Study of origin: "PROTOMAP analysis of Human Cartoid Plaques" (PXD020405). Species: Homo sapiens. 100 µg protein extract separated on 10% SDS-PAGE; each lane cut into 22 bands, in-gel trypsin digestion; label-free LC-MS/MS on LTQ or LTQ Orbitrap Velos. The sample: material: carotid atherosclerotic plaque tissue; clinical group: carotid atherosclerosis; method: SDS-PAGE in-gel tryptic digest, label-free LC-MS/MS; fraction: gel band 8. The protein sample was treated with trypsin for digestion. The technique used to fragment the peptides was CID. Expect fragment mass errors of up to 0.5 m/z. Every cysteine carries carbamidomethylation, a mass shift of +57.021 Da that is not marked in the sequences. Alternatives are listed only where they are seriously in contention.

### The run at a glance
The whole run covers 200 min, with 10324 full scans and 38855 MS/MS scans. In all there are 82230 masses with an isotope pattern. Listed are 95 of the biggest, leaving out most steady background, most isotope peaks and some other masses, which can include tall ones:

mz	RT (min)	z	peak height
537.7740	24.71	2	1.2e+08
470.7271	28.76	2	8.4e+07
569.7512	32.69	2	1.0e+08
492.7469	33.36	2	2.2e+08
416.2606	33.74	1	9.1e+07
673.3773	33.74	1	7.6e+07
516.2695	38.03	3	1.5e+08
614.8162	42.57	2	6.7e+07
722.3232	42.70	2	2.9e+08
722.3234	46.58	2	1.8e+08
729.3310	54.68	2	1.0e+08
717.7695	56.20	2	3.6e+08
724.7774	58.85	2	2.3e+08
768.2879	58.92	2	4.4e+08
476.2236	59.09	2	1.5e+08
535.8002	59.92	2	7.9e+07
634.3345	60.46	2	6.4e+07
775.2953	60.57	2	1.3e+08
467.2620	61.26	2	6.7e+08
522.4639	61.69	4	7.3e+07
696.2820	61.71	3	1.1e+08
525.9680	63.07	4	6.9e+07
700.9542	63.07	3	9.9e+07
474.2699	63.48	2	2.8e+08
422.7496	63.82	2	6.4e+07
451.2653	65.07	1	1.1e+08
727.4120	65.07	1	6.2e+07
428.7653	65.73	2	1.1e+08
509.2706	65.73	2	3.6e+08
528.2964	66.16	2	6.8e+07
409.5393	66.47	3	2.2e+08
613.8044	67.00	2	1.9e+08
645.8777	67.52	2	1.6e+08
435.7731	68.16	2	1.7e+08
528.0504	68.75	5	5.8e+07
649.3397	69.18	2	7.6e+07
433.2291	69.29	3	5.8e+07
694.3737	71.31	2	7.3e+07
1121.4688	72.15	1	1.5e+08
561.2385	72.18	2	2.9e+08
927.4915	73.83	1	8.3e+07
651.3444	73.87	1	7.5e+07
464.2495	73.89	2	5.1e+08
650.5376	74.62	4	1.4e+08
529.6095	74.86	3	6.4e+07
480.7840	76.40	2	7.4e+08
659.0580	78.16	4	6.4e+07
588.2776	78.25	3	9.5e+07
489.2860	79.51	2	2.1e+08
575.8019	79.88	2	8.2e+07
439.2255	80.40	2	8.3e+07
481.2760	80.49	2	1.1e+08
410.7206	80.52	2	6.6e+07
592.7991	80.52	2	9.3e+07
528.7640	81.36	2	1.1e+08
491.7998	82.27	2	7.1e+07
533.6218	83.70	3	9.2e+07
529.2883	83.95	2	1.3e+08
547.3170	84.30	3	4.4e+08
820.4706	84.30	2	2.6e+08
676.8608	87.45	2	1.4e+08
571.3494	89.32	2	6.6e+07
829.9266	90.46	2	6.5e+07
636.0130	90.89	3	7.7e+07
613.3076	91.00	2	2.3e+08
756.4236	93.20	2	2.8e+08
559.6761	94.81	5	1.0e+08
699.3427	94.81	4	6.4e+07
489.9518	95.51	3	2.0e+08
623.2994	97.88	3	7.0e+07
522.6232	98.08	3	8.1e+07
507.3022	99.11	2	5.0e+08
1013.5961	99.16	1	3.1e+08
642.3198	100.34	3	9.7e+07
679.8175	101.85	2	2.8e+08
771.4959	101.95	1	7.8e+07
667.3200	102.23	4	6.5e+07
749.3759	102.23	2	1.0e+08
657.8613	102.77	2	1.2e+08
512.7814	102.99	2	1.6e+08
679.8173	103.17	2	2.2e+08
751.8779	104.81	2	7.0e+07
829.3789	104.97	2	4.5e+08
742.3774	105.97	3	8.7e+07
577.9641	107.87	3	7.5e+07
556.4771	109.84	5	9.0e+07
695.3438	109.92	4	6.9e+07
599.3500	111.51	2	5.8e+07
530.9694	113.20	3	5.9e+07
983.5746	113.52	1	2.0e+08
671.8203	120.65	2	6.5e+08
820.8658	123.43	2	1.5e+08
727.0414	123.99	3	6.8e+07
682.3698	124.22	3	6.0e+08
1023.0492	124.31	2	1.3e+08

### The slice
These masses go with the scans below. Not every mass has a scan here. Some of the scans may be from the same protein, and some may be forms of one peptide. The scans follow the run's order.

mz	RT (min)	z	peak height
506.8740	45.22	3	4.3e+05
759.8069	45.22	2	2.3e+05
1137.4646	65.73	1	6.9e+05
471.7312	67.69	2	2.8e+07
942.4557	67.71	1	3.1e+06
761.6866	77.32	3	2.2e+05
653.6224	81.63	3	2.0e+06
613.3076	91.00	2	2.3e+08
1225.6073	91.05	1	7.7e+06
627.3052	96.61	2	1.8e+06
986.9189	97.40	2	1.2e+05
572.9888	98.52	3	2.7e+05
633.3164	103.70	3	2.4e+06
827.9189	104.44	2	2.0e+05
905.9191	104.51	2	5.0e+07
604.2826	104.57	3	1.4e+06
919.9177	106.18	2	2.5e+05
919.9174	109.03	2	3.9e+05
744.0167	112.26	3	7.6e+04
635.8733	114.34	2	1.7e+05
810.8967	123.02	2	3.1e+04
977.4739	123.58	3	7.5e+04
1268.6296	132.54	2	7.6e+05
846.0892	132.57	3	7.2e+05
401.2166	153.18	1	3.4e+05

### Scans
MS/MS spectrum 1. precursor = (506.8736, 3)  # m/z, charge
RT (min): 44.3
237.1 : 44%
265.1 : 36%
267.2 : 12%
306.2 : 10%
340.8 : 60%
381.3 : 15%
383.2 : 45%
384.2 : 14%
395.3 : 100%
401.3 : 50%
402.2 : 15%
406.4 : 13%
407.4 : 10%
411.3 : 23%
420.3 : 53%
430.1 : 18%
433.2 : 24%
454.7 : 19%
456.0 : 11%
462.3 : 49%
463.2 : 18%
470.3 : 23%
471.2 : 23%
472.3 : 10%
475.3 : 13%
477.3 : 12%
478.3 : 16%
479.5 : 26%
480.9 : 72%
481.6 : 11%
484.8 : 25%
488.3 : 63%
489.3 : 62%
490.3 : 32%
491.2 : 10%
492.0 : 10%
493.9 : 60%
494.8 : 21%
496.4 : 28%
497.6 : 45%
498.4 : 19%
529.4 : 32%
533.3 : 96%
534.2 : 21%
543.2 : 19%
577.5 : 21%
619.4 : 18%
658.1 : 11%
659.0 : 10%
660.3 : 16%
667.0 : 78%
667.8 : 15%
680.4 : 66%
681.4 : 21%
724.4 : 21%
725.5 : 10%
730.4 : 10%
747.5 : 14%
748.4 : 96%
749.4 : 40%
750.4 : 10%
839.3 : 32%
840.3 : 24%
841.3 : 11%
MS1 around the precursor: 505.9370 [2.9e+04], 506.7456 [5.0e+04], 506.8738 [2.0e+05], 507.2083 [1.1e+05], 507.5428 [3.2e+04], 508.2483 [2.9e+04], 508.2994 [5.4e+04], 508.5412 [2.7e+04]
Annotated peaks: 381.3 (y3 +M(ox)SK), 839.3 (y7), 420.3 (y7^2), 493.9 (y8^2 +M(ox)), 724.4 (y12^2), 533.3 (b5), 680.4 (b6 +M(ox)), 681.4 (b6 iso1)
Best match: AATECM(ox)CNLAM(ox)SK (prob. 90%)

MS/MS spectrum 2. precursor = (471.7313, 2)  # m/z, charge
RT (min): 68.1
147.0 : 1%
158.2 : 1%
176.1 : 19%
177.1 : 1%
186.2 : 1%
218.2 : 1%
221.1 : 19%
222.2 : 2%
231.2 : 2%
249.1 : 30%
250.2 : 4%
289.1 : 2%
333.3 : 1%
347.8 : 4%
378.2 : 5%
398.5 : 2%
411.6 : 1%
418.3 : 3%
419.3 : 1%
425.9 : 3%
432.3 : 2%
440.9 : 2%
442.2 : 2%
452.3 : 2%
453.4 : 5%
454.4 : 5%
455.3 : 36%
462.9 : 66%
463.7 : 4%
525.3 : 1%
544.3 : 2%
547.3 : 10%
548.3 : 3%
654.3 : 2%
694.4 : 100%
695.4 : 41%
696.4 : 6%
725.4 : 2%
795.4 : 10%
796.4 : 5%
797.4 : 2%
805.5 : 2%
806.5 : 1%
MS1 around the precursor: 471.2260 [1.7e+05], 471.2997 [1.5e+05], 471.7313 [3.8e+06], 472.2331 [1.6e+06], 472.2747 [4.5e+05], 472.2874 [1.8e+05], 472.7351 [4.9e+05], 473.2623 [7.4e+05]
Annotated peaks: 218.2 (y2 +AK), 289.1 (y3 +A), 418.3 (y4 +E), 547.3 (y5 +E), 694.4 (y6 +F), 347.8 (y6^2), 795.4 (y7 +T), 249.1 (b2 +FT), 525.3 (b4 +FE), 654.3 (b5 +E), 796.4 (b7 +AA), 378.2 (b3-H2O), 221.1 (a2), 462.9 (parent-H2O^2), 419.3 (y4 iso1), 548.3 (y5 iso1), 695.4 (y6 iso1), 797.4 (b7 iso1)
Best match: FTFEEAAK (prob. 99%)

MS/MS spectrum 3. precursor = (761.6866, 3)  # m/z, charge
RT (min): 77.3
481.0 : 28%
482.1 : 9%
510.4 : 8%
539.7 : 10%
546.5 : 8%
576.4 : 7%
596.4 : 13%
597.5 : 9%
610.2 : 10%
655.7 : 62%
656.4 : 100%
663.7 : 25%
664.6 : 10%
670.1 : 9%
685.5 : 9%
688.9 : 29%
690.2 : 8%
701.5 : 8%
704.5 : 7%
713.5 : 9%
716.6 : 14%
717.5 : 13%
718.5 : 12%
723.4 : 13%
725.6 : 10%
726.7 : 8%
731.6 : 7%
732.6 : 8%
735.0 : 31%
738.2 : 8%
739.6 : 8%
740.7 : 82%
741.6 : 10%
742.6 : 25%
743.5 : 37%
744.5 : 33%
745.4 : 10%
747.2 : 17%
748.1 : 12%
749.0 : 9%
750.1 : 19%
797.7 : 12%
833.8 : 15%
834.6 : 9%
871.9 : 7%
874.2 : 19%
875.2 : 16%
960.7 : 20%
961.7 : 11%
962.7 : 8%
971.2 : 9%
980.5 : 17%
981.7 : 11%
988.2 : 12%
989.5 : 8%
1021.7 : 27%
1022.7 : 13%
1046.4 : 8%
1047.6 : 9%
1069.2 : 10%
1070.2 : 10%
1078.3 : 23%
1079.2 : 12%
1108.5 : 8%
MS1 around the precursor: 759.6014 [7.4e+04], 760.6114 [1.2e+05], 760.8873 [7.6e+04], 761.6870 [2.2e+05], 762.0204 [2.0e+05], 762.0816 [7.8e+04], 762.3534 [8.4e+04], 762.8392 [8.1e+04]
Annotated peaks: 576.4 (y4), 723.4 (y5 +F), 980.5 (y7 +EQ), 1108.5 (y8 +Q), 740.7 (y11^2 +GWQ), 797.7 (y13^2 +GG), 971.2 (y16^2 +EAM(ox)), 1021.7 (y17^2 +T), 1078.3 (y18^2 +L), 690.2 (b6), 1047.6 (b10), 1069.2 (b18^2 or y18-H2O^2), 981.7 (y7 iso1)
Best match: KLTEAM(ox)GGGWQQEQFEHYK (prob. 99%)

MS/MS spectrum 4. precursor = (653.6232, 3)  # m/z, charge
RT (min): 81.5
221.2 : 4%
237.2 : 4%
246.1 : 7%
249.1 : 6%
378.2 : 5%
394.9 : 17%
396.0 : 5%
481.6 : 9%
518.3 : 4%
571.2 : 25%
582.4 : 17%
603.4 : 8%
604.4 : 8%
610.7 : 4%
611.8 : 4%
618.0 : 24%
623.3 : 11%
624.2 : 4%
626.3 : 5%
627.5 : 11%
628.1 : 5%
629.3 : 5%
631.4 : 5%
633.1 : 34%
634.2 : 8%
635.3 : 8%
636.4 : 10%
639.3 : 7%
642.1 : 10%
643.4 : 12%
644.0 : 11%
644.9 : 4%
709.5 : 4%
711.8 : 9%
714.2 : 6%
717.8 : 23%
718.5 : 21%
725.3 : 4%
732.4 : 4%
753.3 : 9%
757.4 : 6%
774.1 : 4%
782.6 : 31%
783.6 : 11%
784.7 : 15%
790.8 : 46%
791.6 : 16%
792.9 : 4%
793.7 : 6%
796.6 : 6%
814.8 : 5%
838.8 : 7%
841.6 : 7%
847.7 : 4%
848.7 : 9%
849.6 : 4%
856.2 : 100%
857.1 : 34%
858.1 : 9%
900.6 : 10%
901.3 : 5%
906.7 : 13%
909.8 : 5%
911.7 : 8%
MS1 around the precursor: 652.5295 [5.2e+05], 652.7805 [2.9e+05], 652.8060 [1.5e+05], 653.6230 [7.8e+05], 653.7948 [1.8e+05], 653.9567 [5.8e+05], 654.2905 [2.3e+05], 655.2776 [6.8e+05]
Annotated peaks: 246.1 (y2 +AR), 603.4 (y5 +NQD), 732.4 (y6 +E), 518.3 (y8^2 +E(me)C), 582.4 (y9^2 +K), 618.0 (y10^2 +A), 717.8 (y12^2 +EA), 782.6 (y13^2 +E), 856.2 (y14^2 +F), 571.2 (y14^3), 906.7 (y15^2 +T), 249.1 (b2 +FT), 725.3 (b6), 378.2 (b3-H2O), 790.8 (b13-H2O^2), 221.2 (a2)
Best match: FTFEEAAKE(me)CENQDAR (prob. 65%); else FTFEEAAK(me)ECENQDAR (prob. 10%); else FTFEEAAKECE(me)NQDAR (prob. 10%)

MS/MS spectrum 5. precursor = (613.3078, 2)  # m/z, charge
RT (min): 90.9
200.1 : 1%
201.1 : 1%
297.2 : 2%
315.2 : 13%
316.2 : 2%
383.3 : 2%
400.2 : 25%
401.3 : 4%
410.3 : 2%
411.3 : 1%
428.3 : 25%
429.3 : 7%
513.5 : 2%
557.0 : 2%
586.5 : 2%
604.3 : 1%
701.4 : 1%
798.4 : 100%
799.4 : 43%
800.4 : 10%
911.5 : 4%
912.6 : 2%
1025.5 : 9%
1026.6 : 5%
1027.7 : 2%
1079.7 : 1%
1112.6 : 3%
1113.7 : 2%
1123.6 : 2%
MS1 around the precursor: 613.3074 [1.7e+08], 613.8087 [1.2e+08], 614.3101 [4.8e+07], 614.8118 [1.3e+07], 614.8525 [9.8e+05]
Annotated peaks: 798.4 (y6), 911.5 (y7 +I), 1025.5 (y8 +N), 1112.6 (y9 +S), 315.2 (b3 +ISN), 428.3 (b4 +I), 297.2 (b3-H2O), 410.3 (b4-H2O), 429.3 (b4 iso1), 799.4 (y6 iso1), 912.6 (y7 iso1), 1026.6 (y8 iso1), 1113.7 (y9 iso1)
Best match: ISNIPDEYFK (prob. 99%)

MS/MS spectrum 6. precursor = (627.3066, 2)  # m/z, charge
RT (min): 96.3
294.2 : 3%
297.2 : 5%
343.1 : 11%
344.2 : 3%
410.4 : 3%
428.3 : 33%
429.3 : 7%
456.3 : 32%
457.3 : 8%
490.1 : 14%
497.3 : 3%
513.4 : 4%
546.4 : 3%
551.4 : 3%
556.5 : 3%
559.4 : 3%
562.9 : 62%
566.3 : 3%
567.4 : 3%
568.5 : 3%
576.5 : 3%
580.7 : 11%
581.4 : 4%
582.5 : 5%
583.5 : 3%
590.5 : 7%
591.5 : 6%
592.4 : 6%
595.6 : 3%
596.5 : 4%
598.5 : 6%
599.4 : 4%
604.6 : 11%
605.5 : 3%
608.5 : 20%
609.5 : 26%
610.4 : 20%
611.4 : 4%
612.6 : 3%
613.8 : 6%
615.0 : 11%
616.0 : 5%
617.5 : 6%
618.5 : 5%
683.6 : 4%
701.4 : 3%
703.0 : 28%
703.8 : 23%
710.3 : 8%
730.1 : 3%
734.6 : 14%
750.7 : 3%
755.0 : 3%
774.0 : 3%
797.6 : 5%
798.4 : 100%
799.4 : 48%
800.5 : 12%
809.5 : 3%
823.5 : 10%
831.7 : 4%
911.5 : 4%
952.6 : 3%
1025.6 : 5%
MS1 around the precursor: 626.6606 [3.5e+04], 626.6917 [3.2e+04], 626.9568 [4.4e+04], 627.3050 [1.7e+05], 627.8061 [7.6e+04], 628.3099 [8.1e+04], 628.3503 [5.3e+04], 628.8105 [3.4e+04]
Relative to scan 5, this peptide measures about 28.00 Da heavier. Shared peaks include scan 5's y6, y7 and y8. Moved by the same mass: that scan's b3 to 343.1, b4 to 456.3.
Annotated peaks: 294.2 (y2 +FK), 701.4 (y5 +DEY), 798.4 (y6 +P), 911.5 (y7 +I), 1025.6 (y8 +N), 343.1 (b3 +(fo)-ISN), 456.3 (b4 +I), 428.3 (a4), 799.4 (y6 iso1)
Best match: (fo)-ISNIPDEYFK (prob. 85%); else IS(fo)NIPDEYFK (prob. 5%)

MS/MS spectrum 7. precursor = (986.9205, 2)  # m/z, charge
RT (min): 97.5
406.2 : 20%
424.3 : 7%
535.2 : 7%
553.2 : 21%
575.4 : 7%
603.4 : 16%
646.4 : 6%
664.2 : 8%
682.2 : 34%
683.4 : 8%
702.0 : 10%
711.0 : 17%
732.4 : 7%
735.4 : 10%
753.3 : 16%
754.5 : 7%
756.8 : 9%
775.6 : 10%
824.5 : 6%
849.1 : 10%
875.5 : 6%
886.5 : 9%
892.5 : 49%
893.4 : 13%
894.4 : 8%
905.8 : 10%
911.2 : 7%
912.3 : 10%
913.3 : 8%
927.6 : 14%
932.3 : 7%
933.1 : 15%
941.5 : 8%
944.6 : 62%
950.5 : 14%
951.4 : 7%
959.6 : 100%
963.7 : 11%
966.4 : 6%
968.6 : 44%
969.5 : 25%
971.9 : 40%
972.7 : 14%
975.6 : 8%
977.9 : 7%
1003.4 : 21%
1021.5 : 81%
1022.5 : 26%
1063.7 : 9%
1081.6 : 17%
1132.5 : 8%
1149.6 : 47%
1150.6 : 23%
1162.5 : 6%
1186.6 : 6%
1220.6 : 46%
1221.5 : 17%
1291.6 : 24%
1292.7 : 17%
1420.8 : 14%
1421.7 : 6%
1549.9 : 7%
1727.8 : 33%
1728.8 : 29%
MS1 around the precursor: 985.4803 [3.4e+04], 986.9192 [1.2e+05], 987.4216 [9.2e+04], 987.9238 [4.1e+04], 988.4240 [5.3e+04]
Annotated peaks: 603.4 (y5), 732.4 (y6 +E), 892.5 (y7 +C), 1021.5 (y8 +E), 1149.6 (y9 +K), 575.4 (y9^2), 1220.6 (y10 +A), 1291.6 (y11 +A), 646.4 (y11^2), 1420.8 (y12 +E), 711.0 (y12^2), 1549.9 (y13 +E), 775.6 (y13^2), 849.1 (y14^2 +F), 424.3 (b3 +FT(fo)F), 553.2 (b4 +E), 682.2 (b5 +E), 753.3 (b6 +A), 824.5 (b7 +A), 1081.6 (b9 +KE), 1727.8 (b14), 875.5 (y7-NH3), 1003.4 (y8-H2O), 1132.5 (y9-NH3), 702.0 (y12-H2O^2), 406.2 (b3-H2O), 535.2 (b4-H2O), 664.2 (b5-H2O), 735.4 (b6-H2O), 1063.7 (b9-H2O), 977.9 (parent-H2O^2), 683.4 (b5 iso1), 754.5 (b6 iso1), 893.4 (y7 iso1), 1022.5 (y8 iso1), 1150.6 (y9 iso1), 1221.5 (y10 iso1), 1292.7 (y11 iso1), 1421.7 (y12 iso1), 1728.8 (b14 iso1)
Best match: FT(fo)FEEAAKECENQDAR (prob. 80%); else (fo)-FTFEEAAKECENQDAR (prob. 5%)

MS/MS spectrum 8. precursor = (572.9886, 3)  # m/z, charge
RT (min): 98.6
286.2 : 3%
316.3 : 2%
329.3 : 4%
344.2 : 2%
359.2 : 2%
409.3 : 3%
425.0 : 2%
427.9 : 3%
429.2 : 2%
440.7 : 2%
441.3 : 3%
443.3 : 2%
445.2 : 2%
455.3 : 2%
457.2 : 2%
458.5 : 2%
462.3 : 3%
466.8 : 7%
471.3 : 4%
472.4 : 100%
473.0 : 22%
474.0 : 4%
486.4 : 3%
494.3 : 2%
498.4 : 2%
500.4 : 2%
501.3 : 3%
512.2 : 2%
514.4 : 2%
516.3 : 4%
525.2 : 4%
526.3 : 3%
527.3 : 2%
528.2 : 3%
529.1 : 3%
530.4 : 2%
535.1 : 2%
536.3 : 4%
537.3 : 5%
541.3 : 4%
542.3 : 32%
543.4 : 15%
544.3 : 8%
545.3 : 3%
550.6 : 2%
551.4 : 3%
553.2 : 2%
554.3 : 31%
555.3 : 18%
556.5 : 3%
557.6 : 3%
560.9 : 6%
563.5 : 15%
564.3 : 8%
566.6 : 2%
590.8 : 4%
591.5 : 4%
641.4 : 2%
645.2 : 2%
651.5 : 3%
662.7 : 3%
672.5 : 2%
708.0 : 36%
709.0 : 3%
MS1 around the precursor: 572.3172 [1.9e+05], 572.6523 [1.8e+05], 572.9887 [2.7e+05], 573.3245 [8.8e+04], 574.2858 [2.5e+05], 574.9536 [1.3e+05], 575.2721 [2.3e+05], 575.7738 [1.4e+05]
Annotated peaks: none
Best match: no peptide assigned

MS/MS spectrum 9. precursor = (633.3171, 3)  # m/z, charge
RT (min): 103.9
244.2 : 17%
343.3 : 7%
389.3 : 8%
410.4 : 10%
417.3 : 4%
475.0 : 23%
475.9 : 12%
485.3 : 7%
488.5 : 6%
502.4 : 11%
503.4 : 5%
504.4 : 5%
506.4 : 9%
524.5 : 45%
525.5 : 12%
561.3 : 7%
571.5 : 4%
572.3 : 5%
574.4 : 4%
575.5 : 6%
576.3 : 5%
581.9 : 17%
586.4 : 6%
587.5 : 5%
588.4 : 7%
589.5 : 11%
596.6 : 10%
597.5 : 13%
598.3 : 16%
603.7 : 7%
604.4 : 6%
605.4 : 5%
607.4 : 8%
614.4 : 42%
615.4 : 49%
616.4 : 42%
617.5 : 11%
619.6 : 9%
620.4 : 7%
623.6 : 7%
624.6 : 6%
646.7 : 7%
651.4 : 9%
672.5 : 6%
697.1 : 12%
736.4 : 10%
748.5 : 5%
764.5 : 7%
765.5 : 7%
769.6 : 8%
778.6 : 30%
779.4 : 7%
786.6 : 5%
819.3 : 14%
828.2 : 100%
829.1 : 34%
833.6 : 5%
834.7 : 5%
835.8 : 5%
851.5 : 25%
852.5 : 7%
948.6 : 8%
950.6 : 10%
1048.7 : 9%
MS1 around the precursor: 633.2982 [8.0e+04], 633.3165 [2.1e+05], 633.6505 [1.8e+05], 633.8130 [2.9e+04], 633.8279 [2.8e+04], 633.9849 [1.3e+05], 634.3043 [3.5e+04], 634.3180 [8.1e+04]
Annotated peaks: 389.3 (y3 +EIK), 833.6 (y7), 948.6 (y8 +D), 475.0 (y8^2), 524.5 (y9^2 +V), 506.4 (b5), 597.5 (b11^2), 819.3 (b15^2 or y14^2)
Best match: TGTVM(ox)DTKVDELTTEIK at M+1 (prob. 60%)

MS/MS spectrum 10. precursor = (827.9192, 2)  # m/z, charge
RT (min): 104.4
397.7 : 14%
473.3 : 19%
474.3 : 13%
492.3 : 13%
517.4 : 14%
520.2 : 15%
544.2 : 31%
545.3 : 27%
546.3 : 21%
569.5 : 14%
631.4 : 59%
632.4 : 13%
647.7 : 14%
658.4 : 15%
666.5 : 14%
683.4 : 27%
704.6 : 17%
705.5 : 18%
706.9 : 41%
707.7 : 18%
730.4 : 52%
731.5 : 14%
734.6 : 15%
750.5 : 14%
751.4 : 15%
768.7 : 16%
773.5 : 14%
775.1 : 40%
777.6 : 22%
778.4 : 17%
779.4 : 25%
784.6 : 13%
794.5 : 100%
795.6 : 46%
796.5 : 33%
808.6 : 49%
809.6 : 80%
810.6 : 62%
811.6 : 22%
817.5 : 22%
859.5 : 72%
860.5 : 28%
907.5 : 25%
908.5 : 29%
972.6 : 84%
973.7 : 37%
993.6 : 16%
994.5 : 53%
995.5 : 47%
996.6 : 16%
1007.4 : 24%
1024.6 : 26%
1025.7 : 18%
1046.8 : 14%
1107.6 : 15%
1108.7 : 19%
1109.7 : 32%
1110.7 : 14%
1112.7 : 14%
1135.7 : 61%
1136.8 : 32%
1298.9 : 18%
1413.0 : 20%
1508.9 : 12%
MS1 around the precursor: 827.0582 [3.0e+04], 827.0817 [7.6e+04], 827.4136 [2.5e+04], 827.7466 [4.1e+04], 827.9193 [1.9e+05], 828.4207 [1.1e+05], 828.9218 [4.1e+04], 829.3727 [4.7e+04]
Annotated peaks: 517.4 (y4), 631.4 (y5 +N), 730.4 (y6 +V), 859.5 (y7 +E), 972.6 (y8 +L), 1135.7 (y9 +Y), 1298.9 (y10 +Y), 706.9 (y11^2 +N), 520.2 (b4), 683.4 (b5 +Y), 1024.6 (b8 +LEV), 1508.9 (b12), 666.5 (b5-NH3), 779.4 (b6-NH3), 907.5 (b7-H2O), 908.5 (b7-NH3), 492.3 (a4), 632.4 (y5 iso1), 731.5 (y6 iso1), 860.5 (y7 iso1), 973.7 (y8 iso1), 1025.7 (b8 iso1), 1136.8 (y9 iso1)
Best match: LENYYLEVNQLEK (prob. 99%)

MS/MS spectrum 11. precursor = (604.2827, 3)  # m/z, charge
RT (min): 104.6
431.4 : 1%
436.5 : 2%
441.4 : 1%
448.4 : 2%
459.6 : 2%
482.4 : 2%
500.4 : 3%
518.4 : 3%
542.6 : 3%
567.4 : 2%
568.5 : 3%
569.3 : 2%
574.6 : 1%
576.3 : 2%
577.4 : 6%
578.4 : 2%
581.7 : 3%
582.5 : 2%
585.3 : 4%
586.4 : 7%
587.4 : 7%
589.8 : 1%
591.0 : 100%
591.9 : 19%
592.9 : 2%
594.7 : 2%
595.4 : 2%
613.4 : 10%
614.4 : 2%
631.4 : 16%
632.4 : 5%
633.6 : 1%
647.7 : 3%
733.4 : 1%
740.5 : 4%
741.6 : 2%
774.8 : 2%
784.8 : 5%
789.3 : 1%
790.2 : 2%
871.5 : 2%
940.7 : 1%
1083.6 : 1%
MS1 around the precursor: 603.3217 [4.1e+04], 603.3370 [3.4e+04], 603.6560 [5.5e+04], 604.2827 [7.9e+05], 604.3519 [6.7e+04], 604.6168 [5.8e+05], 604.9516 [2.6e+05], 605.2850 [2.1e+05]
Annotated peaks: 577.4 (y4), 740.5 (y5 +Y), 1083.6 (y8 +PDM), 542.6 (y8^2), 591.0 (y9^2 +P), 647.7 (y10^2 +L), 518.4 (b5), 631.4 (b6 +L), 500.4 (b5-H2O), 613.4 (b6-H2O), 578.4 (y4 iso1), 614.4 (b6-H2O iso1), 632.4 (b6 iso1)
Best match: ISETSLPPDMYECLR (prob. 99%)

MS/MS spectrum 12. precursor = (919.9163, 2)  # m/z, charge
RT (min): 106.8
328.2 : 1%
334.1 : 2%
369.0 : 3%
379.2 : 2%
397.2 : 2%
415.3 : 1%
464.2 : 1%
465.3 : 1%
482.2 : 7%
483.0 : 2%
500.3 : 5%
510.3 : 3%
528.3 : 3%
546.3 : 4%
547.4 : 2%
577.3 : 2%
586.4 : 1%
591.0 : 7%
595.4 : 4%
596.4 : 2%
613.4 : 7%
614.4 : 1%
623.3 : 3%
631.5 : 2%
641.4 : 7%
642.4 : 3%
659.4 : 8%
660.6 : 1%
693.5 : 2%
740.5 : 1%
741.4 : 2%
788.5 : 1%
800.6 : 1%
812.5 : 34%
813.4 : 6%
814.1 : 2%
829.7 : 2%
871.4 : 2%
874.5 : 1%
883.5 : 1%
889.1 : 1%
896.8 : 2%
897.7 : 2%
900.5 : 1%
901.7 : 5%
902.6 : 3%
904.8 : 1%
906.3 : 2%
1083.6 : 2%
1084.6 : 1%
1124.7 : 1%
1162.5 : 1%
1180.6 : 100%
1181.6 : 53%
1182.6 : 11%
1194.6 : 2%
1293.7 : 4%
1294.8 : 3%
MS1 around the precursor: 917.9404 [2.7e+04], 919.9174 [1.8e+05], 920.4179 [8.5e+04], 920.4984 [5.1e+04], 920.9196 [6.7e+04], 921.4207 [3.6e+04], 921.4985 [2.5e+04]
Annotated peaks: 577.3 (y4), 740.5 (y5 +Y), 1083.6 (y8 +PDM), 1180.6 (y9 +P), 591.0 (y9^2), 1293.7 (y10 +L), 546.3 (b5), 659.4 (b6 +L), 528.3 (b5-H2O), 641.4 (b6-H2O), 631.5 (a6), 547.4 (b5 iso1), 660.6 (b6 iso1), 1084.6 (y8 iso1), 1181.6 (y9 iso1), 1294.8 (y10 iso1)
Best match: (fo)-ISETSLPPDMYECLR (prob. 45%); else IS(fo)ETSLPPDMYECLR (prob. 30%); else ISETS(fo)LPPDMYECLR (prob. 10%); else ISET(fo)SLPPDMYECLR (prob. 5%)

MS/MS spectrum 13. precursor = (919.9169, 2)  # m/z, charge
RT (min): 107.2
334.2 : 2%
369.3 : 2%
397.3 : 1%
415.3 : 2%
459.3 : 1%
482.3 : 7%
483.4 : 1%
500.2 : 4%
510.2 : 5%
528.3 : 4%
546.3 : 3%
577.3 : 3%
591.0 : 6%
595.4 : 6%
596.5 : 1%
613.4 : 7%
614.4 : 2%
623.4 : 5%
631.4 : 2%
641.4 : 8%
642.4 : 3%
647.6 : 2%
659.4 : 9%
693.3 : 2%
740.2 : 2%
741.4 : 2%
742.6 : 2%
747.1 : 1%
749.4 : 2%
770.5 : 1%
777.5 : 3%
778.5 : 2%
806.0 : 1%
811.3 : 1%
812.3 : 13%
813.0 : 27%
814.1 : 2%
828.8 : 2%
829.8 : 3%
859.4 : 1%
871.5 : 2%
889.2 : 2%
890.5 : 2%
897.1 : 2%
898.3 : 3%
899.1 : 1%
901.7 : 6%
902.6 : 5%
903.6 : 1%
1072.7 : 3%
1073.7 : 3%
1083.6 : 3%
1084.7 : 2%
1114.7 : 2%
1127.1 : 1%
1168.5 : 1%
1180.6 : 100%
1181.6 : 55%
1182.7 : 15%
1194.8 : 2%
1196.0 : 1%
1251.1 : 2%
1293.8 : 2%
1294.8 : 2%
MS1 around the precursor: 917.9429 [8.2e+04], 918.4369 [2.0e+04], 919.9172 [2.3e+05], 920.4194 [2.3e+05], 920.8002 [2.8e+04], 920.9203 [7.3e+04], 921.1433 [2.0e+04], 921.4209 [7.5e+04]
Compared with scan 11, the neutral mass is about 27.99 Da heavier. The peaks in common include that scan's y4, y8 and y9^2. Moved by the same mass: scan 11's b5 to 546.3, b6 to 659.4.
Annotated peaks: 577.3 (y4), 871.5 (y6 +MY), 1083.6 (y8 +PD), 1180.6 (y9 +P), 591.0 (y9^2), 1293.8 (y10 +L), 546.3 (b5), 659.4 (b6 +L), 528.3 (b5-H2O), 641.4 (b6-H2O), 631.4 (a6), 1084.7 (y8 iso1), 1181.6 (y9 iso1), 1294.8 (y10 iso1)
Best match: (fo)-ISETSLPPDMYECLR (prob. 60%); else IS(fo)ETSLPPDMYECLR (prob. 25%)

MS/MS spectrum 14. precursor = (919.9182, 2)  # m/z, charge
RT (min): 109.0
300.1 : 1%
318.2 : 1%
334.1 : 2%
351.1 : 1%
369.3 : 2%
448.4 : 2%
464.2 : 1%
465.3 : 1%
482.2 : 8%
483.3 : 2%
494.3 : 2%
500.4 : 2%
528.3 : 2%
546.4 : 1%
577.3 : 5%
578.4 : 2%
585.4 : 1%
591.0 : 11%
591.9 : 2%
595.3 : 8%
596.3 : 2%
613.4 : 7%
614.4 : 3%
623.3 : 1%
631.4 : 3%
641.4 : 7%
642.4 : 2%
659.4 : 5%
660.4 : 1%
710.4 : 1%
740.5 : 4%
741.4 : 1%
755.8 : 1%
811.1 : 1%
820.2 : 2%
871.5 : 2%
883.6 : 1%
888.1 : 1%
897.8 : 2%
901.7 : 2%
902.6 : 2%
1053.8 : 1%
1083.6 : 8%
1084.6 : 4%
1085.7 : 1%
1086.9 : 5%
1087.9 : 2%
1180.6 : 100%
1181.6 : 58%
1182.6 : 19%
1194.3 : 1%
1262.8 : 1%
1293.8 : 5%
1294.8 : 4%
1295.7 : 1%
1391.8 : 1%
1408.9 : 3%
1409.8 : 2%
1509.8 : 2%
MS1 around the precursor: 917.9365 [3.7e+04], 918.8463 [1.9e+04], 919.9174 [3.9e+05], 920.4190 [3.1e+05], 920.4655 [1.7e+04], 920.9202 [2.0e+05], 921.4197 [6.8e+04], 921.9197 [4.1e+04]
Against scan 11, this peptide measures about 28.00 Da heavier. Shared peaks include scan 11's y4, y5, y8 and y9^2. Moved by the same mass: that scan's b6 to 659.4.
Annotated peaks: 577.3 (y4), 740.5 (y5 +Y), 871.5 (y6 +M), 1083.6 (y8 +PD), 1180.6 (y9 +P), 591.0 (y9^2), 1293.8 (y10 +L), 1408.9 (y11 +S(fo)), 820.2 (y13^2 +ET), 659.4 (b6), 641.4 (b6-H2O), 631.4 (a6), 578.4 (y4 iso1), 642.4 (b6-H2O iso1), 660.4 (b6 iso1), 741.4 (y5 iso1), 1084.6 (y8 iso1), 1181.6 (y9 iso1), 1294.8 (y10 iso1), 1409.8 (y11 iso1)
Best match: ISETS(fo)LPPDMYECLR (prob. 60%); else ISET(fo)SLPPDMYECLR (prob. 10%); else (fo)-ISETSLPPDMYECLR (prob. 10%); else IS(fo)ETSLPPDMYECLR (prob. 5%)

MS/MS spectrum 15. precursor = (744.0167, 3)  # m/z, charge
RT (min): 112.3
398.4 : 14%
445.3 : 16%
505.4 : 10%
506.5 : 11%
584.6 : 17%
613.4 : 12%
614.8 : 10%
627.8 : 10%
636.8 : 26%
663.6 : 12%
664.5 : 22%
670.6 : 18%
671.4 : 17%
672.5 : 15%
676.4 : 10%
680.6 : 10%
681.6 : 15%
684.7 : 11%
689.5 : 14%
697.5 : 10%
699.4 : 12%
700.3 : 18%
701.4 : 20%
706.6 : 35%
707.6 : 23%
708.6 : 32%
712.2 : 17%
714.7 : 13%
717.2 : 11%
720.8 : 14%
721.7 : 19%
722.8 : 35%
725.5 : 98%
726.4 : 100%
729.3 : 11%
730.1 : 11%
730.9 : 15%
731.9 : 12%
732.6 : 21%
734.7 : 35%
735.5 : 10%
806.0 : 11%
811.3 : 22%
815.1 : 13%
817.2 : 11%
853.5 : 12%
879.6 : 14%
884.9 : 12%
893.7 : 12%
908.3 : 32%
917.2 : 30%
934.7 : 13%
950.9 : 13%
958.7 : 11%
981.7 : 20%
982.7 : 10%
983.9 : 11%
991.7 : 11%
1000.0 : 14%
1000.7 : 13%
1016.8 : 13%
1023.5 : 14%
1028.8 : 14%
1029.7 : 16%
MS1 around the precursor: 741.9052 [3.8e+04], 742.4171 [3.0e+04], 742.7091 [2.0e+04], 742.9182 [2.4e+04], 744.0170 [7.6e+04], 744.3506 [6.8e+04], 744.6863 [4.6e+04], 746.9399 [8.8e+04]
Annotated peaks: 445.3 (y5), 706.6 (y8 +GGF), 853.5 (y9 +M(ox)), 701.4 (y14^2), 815.1 (y17^2 +GGL), 917.2 (y19^2 +GF), 398.4 (b5), 958.7 (b11), 1029.7 (b12 +A), 893.7 (b19^2), 1028.8 (b23^2), 908.3 (y19-H2O^2), 689.5 (b15^2 or y8-NH3)
Best match: IGGGIGFGGLEAM(ox)NSM(ox)GGFGGVGR (prob. 90%)

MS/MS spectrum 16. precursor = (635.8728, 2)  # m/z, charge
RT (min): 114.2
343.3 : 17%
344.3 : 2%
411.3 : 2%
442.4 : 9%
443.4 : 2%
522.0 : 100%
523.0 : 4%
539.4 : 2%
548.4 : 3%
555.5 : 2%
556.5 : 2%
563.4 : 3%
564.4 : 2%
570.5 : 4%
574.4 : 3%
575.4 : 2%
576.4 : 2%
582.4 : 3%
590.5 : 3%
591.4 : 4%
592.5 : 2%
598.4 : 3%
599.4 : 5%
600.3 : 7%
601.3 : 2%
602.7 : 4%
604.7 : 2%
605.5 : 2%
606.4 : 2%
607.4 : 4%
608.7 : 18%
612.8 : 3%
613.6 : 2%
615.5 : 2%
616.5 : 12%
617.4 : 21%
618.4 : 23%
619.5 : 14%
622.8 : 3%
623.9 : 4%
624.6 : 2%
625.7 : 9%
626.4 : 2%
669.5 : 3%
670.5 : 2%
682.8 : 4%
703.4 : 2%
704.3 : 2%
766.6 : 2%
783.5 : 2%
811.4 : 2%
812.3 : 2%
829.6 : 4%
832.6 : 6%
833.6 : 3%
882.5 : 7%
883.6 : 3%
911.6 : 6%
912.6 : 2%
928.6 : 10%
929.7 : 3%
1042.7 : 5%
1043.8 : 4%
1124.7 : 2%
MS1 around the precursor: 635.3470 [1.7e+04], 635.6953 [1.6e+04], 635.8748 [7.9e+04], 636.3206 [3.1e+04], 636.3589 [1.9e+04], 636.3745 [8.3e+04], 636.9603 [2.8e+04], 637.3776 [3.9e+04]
Annotated peaks: 343.3 (y3 +PVK), 442.4 (y4 +V), 669.5 (y6 +NL), 832.6 (y7 +Y), 1042.7 (y9 +PI), 522.0 (y9^2), 829.6 (b7), 928.6 (b8 +V), 1124.7 (b10 +PV), 911.6 (b8-NH3), 411.3 (a4), 574.4 (a5), 443.4 (y4 iso1), 833.6 (y7 iso1), 912.6 (b8-NH3 iso1), 929.7 (b8 iso1), 1043.8 (y9 iso1)
Best match: (fo)-LSPIYNLVPVK (prob. 60%); else LS(fo)PIYNLVPVK (prob. 30%)

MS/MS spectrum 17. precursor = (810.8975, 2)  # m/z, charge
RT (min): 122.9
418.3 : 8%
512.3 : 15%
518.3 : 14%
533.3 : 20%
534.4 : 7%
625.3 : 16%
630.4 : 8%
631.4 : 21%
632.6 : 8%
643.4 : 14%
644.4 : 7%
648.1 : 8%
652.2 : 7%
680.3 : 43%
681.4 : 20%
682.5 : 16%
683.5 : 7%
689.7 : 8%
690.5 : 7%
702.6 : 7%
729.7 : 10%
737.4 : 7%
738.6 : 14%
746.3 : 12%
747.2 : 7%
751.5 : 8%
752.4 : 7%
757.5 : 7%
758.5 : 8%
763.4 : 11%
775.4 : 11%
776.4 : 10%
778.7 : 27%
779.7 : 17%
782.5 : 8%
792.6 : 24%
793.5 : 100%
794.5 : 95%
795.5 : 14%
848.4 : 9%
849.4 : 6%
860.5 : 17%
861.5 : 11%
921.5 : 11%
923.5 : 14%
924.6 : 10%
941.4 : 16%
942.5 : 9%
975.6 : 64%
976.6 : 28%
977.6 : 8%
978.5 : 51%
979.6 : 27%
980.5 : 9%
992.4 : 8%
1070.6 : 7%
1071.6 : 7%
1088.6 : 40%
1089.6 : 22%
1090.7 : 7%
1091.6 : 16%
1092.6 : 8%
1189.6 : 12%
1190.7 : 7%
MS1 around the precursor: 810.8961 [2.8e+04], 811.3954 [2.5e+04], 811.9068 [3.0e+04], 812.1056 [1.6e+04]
Annotated peaks: 418.3 (y3 +S(fo)QR), 533.3 (y4 +D), 680.3 (y5 +F), 793.5 (y6 +I), 921.5 (y7 +Q), 978.5 (y8 +G), 1091.6 (y9 +L), 643.4 (b6), 941.4 (b9 +GQI), 1088.6 (b10 +F), 775.4 (y6-H2O), 737.4 (y13-H2O^2), 512.3 (b5-H2O), 625.3 (b6-H2O), 923.5 (b9-H2O), 1070.6 (b10-H2O), 1071.6 (b10-NH3), 534.4 (y4 iso1), 644.4 (b6 iso1), 681.4 (y5 iso1), 924.6 (b9-H2O iso1), 942.5 (b9 iso1), 979.6 (y8 iso1), 1089.6 (b10 iso1), 1092.6 (y9 iso1)
Best match: ELSEALGQIFDS(fo)QR (prob. 85%)

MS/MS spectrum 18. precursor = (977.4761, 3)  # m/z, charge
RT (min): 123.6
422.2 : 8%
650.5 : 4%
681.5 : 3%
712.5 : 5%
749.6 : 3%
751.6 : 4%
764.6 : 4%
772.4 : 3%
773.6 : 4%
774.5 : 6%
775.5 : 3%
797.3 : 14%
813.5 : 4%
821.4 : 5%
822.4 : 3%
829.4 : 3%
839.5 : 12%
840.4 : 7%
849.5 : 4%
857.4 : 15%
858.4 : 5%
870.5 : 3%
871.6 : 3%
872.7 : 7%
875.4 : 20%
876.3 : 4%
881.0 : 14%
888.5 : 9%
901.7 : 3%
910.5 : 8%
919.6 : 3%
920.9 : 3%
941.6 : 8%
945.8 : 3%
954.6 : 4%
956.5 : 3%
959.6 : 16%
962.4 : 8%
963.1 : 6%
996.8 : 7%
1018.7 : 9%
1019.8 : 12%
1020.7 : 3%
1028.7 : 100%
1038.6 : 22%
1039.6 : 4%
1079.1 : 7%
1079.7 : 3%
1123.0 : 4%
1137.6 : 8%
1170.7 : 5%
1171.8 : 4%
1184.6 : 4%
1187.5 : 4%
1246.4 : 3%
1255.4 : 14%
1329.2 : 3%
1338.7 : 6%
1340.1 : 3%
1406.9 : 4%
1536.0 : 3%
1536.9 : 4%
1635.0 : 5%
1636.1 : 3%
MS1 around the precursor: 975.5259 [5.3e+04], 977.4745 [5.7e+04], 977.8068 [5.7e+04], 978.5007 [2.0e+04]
Annotated peaks: 422.2 (y3 +M(ox)QK), 910.5 (y7), 1038.6 (y9 +GA), 1137.6 (y10 +V), 881.0 (y17^2), 1028.7 (y20^2 +PPT), 1079.1 (y21^2 +T), 774.5 (b8), 875.4 (b9 +T), 1170.7 (b12 +PPT), 1338.7 (b14 +PA), 1536.9 (b16 +PT), 1255.4 (b26^2), 1019.8 (y20-H2O^2), 857.4 (b9-H2O), 954.6 (b10-H2O), 888.5 (b19-H2O^2), 797.3 (y6 or y15^2), 775.5 (b8 iso1), 876.3 (b9 iso1), 1039.6 (y9 iso1), 1171.8 (b12 iso1)
Best match: SVADGQESTPPTPAPTSGIVGALM(ox)EVM(ox)QK (prob. 90%)

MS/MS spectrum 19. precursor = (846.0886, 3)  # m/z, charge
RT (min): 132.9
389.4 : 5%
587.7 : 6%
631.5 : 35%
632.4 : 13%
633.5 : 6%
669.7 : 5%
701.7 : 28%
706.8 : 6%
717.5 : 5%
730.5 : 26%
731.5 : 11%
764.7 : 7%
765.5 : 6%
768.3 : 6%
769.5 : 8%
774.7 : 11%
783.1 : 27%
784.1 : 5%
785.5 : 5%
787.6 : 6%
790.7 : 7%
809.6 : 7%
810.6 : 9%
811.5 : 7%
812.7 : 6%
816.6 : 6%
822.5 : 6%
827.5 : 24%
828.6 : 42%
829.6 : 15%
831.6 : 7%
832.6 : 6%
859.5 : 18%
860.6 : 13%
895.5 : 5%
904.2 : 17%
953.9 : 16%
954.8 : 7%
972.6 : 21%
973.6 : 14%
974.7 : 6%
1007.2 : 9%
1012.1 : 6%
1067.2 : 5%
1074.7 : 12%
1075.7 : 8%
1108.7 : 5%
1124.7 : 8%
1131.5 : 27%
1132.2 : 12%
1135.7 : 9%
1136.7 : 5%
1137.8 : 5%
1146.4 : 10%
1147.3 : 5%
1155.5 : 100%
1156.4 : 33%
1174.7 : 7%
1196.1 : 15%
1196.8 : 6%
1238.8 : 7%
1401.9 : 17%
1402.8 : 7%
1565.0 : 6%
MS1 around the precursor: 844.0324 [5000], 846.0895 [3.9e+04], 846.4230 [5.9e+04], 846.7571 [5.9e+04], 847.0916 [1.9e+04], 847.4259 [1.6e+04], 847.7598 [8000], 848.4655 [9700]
Compared with scan 10, the neutral mass is about 881.42 Da heavier. The peaks in common include that scan's y5, y6, y7, y8 and y9. Moved by the same mass: that scan's b4 to 1401.9 (b12 here).
Annotated peaks: 389.4 (y3 +LEK), 631.5 (y5 +NQ), 730.5 (y6 +V), 859.5 (y7 +E), 972.6 (y8 +L), 1135.7 (y9 +Y), 1155.5 (y19^2), 1124.7 (b10), 1238.8 (b11 +N), 1401.9 (b12 +Y), 701.7 (b12^2), 783.1 (b13^2 +Y), 904.2 (b15^2 +LE), 953.9 (b16^2 +V), 1074.7 (b18^2 +NQ), 1131.5 (b19^2 +L), 1196.1 (b20^2 +E), 632.4 (y5 iso1), 731.5 (y6 iso1), 973.6 (y8 iso1), 1136.7 (y9 iso1), 1402.8 (b12 iso1)
Best match: NIPTVNENLENYYLEVNQLEK (prob. 99%)

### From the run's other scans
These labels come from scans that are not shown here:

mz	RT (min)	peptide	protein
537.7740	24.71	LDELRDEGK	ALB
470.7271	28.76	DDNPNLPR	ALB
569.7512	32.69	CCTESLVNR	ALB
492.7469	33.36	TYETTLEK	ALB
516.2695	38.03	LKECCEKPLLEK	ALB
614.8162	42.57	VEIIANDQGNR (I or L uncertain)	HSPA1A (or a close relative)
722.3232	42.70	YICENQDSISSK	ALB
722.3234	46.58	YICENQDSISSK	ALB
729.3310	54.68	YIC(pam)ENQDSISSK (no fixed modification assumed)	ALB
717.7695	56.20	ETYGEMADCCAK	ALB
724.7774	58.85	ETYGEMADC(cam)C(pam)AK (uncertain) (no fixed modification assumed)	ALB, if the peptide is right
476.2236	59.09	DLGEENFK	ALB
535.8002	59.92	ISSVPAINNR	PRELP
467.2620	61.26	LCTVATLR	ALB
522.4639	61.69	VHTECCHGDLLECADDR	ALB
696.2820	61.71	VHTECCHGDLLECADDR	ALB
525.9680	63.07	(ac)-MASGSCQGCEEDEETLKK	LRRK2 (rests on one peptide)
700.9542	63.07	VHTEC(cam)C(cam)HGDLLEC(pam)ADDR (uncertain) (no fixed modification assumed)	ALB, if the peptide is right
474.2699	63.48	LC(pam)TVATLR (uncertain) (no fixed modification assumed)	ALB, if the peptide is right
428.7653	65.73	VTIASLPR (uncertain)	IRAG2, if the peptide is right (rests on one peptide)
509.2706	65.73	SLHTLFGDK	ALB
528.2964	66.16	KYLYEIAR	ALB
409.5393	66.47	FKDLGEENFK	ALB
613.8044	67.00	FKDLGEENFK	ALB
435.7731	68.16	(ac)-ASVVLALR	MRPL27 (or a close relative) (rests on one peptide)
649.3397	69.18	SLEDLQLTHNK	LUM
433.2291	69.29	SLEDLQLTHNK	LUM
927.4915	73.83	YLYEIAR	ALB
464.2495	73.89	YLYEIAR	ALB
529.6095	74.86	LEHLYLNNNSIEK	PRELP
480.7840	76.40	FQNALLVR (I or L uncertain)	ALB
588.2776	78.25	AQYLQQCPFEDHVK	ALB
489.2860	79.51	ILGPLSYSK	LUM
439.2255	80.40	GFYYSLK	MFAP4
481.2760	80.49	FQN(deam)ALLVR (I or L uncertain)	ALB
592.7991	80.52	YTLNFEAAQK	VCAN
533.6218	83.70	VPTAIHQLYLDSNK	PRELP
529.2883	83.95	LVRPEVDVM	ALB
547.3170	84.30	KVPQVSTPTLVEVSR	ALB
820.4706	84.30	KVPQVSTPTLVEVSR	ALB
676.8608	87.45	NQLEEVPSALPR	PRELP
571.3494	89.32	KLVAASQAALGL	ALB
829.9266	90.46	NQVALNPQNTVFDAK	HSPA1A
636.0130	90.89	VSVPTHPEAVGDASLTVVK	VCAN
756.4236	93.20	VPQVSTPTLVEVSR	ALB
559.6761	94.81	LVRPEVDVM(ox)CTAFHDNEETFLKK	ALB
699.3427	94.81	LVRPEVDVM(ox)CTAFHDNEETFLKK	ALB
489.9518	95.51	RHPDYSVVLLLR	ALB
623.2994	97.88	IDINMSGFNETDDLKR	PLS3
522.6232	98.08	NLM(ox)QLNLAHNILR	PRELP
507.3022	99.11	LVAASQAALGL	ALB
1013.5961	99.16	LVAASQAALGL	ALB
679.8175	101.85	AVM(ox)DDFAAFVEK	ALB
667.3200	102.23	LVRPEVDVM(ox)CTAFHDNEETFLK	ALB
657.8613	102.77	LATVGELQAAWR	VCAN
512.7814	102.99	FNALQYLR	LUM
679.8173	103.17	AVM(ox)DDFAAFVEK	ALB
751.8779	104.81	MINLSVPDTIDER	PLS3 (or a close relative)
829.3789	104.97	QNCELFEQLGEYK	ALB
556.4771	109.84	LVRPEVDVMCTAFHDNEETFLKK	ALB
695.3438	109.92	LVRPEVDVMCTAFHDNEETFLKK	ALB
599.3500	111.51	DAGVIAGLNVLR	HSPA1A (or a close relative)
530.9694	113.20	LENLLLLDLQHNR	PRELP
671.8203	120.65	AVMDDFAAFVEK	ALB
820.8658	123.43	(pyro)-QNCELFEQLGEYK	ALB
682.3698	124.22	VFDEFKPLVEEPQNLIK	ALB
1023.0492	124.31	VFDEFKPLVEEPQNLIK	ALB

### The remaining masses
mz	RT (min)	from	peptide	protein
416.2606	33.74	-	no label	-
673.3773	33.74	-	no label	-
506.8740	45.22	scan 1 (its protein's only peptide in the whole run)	AATECM(ox)CNLAM(ox)SK	UNC45A (rests on one peptide)
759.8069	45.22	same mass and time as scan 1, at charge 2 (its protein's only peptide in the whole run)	AATECM(ox)CNLAM(ox)SK	UNC45A (rests on one peptide)
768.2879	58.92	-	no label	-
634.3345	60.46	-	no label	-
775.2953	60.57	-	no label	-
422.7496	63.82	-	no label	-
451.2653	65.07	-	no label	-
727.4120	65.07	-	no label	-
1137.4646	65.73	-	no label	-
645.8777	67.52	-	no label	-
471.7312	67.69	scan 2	FTFEEAAK	VCAN
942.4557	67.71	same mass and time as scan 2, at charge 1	FTFEEAAK	VCAN
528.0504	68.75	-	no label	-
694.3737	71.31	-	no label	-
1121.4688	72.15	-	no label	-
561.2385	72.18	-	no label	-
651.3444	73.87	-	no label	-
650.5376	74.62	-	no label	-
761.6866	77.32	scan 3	KLTEAM(ox)GGGWQQEQFEHYK	SWAP70
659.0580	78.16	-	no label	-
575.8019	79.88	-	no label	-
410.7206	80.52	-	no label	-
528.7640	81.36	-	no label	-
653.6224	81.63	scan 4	FTFEEAAKE(me)CENQDAR (site uncertain)	VCAN
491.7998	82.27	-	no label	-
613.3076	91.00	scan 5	ISNIPDEYFK	LUM
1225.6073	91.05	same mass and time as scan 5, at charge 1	ISNIPDEYFK	LUM
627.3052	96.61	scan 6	(fo)-ISNIPDEYFK (site uncertain)	LUM
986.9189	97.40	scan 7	FT(fo)FEEAAKECENQDAR (site uncertain)	VCAN
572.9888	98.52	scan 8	no label	-
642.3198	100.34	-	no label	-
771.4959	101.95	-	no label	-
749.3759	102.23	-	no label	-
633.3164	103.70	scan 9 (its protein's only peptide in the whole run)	TGTVM(ox)DTKVDELTTEIK at M+1 (uncertain)	CENPF, if the peptide is right (rests on one peptide)
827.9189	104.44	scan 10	LENYYLEVNQLEK	LUM
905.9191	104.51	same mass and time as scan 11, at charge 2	ISETSLPPDMYECLR	LUM
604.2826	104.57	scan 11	ISETSLPPDMYECLR	LUM
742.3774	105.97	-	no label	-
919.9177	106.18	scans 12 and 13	(fo)-ISETSLPPDMYECLR (site uncertain)	LUM
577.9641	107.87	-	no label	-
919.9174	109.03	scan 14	ISETS(fo)LPPDMYECLR (site uncertain)	LUM
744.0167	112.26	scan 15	IGGGIGFGGLEAM(ox)NSM(ox)GGFGGVGR	MYEF2
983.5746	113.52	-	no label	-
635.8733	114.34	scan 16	(fo)-LSPIYNLVPVK (site uncertain)	C9
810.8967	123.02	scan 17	ELSEALGQIFDS(fo)QR	LGALS3BP
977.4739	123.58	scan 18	SVADGQESTPPTPAPTSGIVGALM(ox)EVM(ox)QK	WASL
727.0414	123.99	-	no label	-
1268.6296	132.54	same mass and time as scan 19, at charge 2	NIPTVNENLENYYLEVNQLEK	LUM
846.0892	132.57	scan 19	NIPTVNENLENYYLEVNQLEK	LUM
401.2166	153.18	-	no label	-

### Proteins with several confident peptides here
- Scans 2, 4 and 7: 2 peptides of Versican core protein (VCAN, P13611). These scans cover residues 261-276 of its 3396 residues.
- Scans 5, 6, 10, 11, 12, 13, 14 and 19: 4 peptides of Lumican (LUM, P51884). These scans cover residues 217-226, 268-288 and 316-330 of its 338 residues.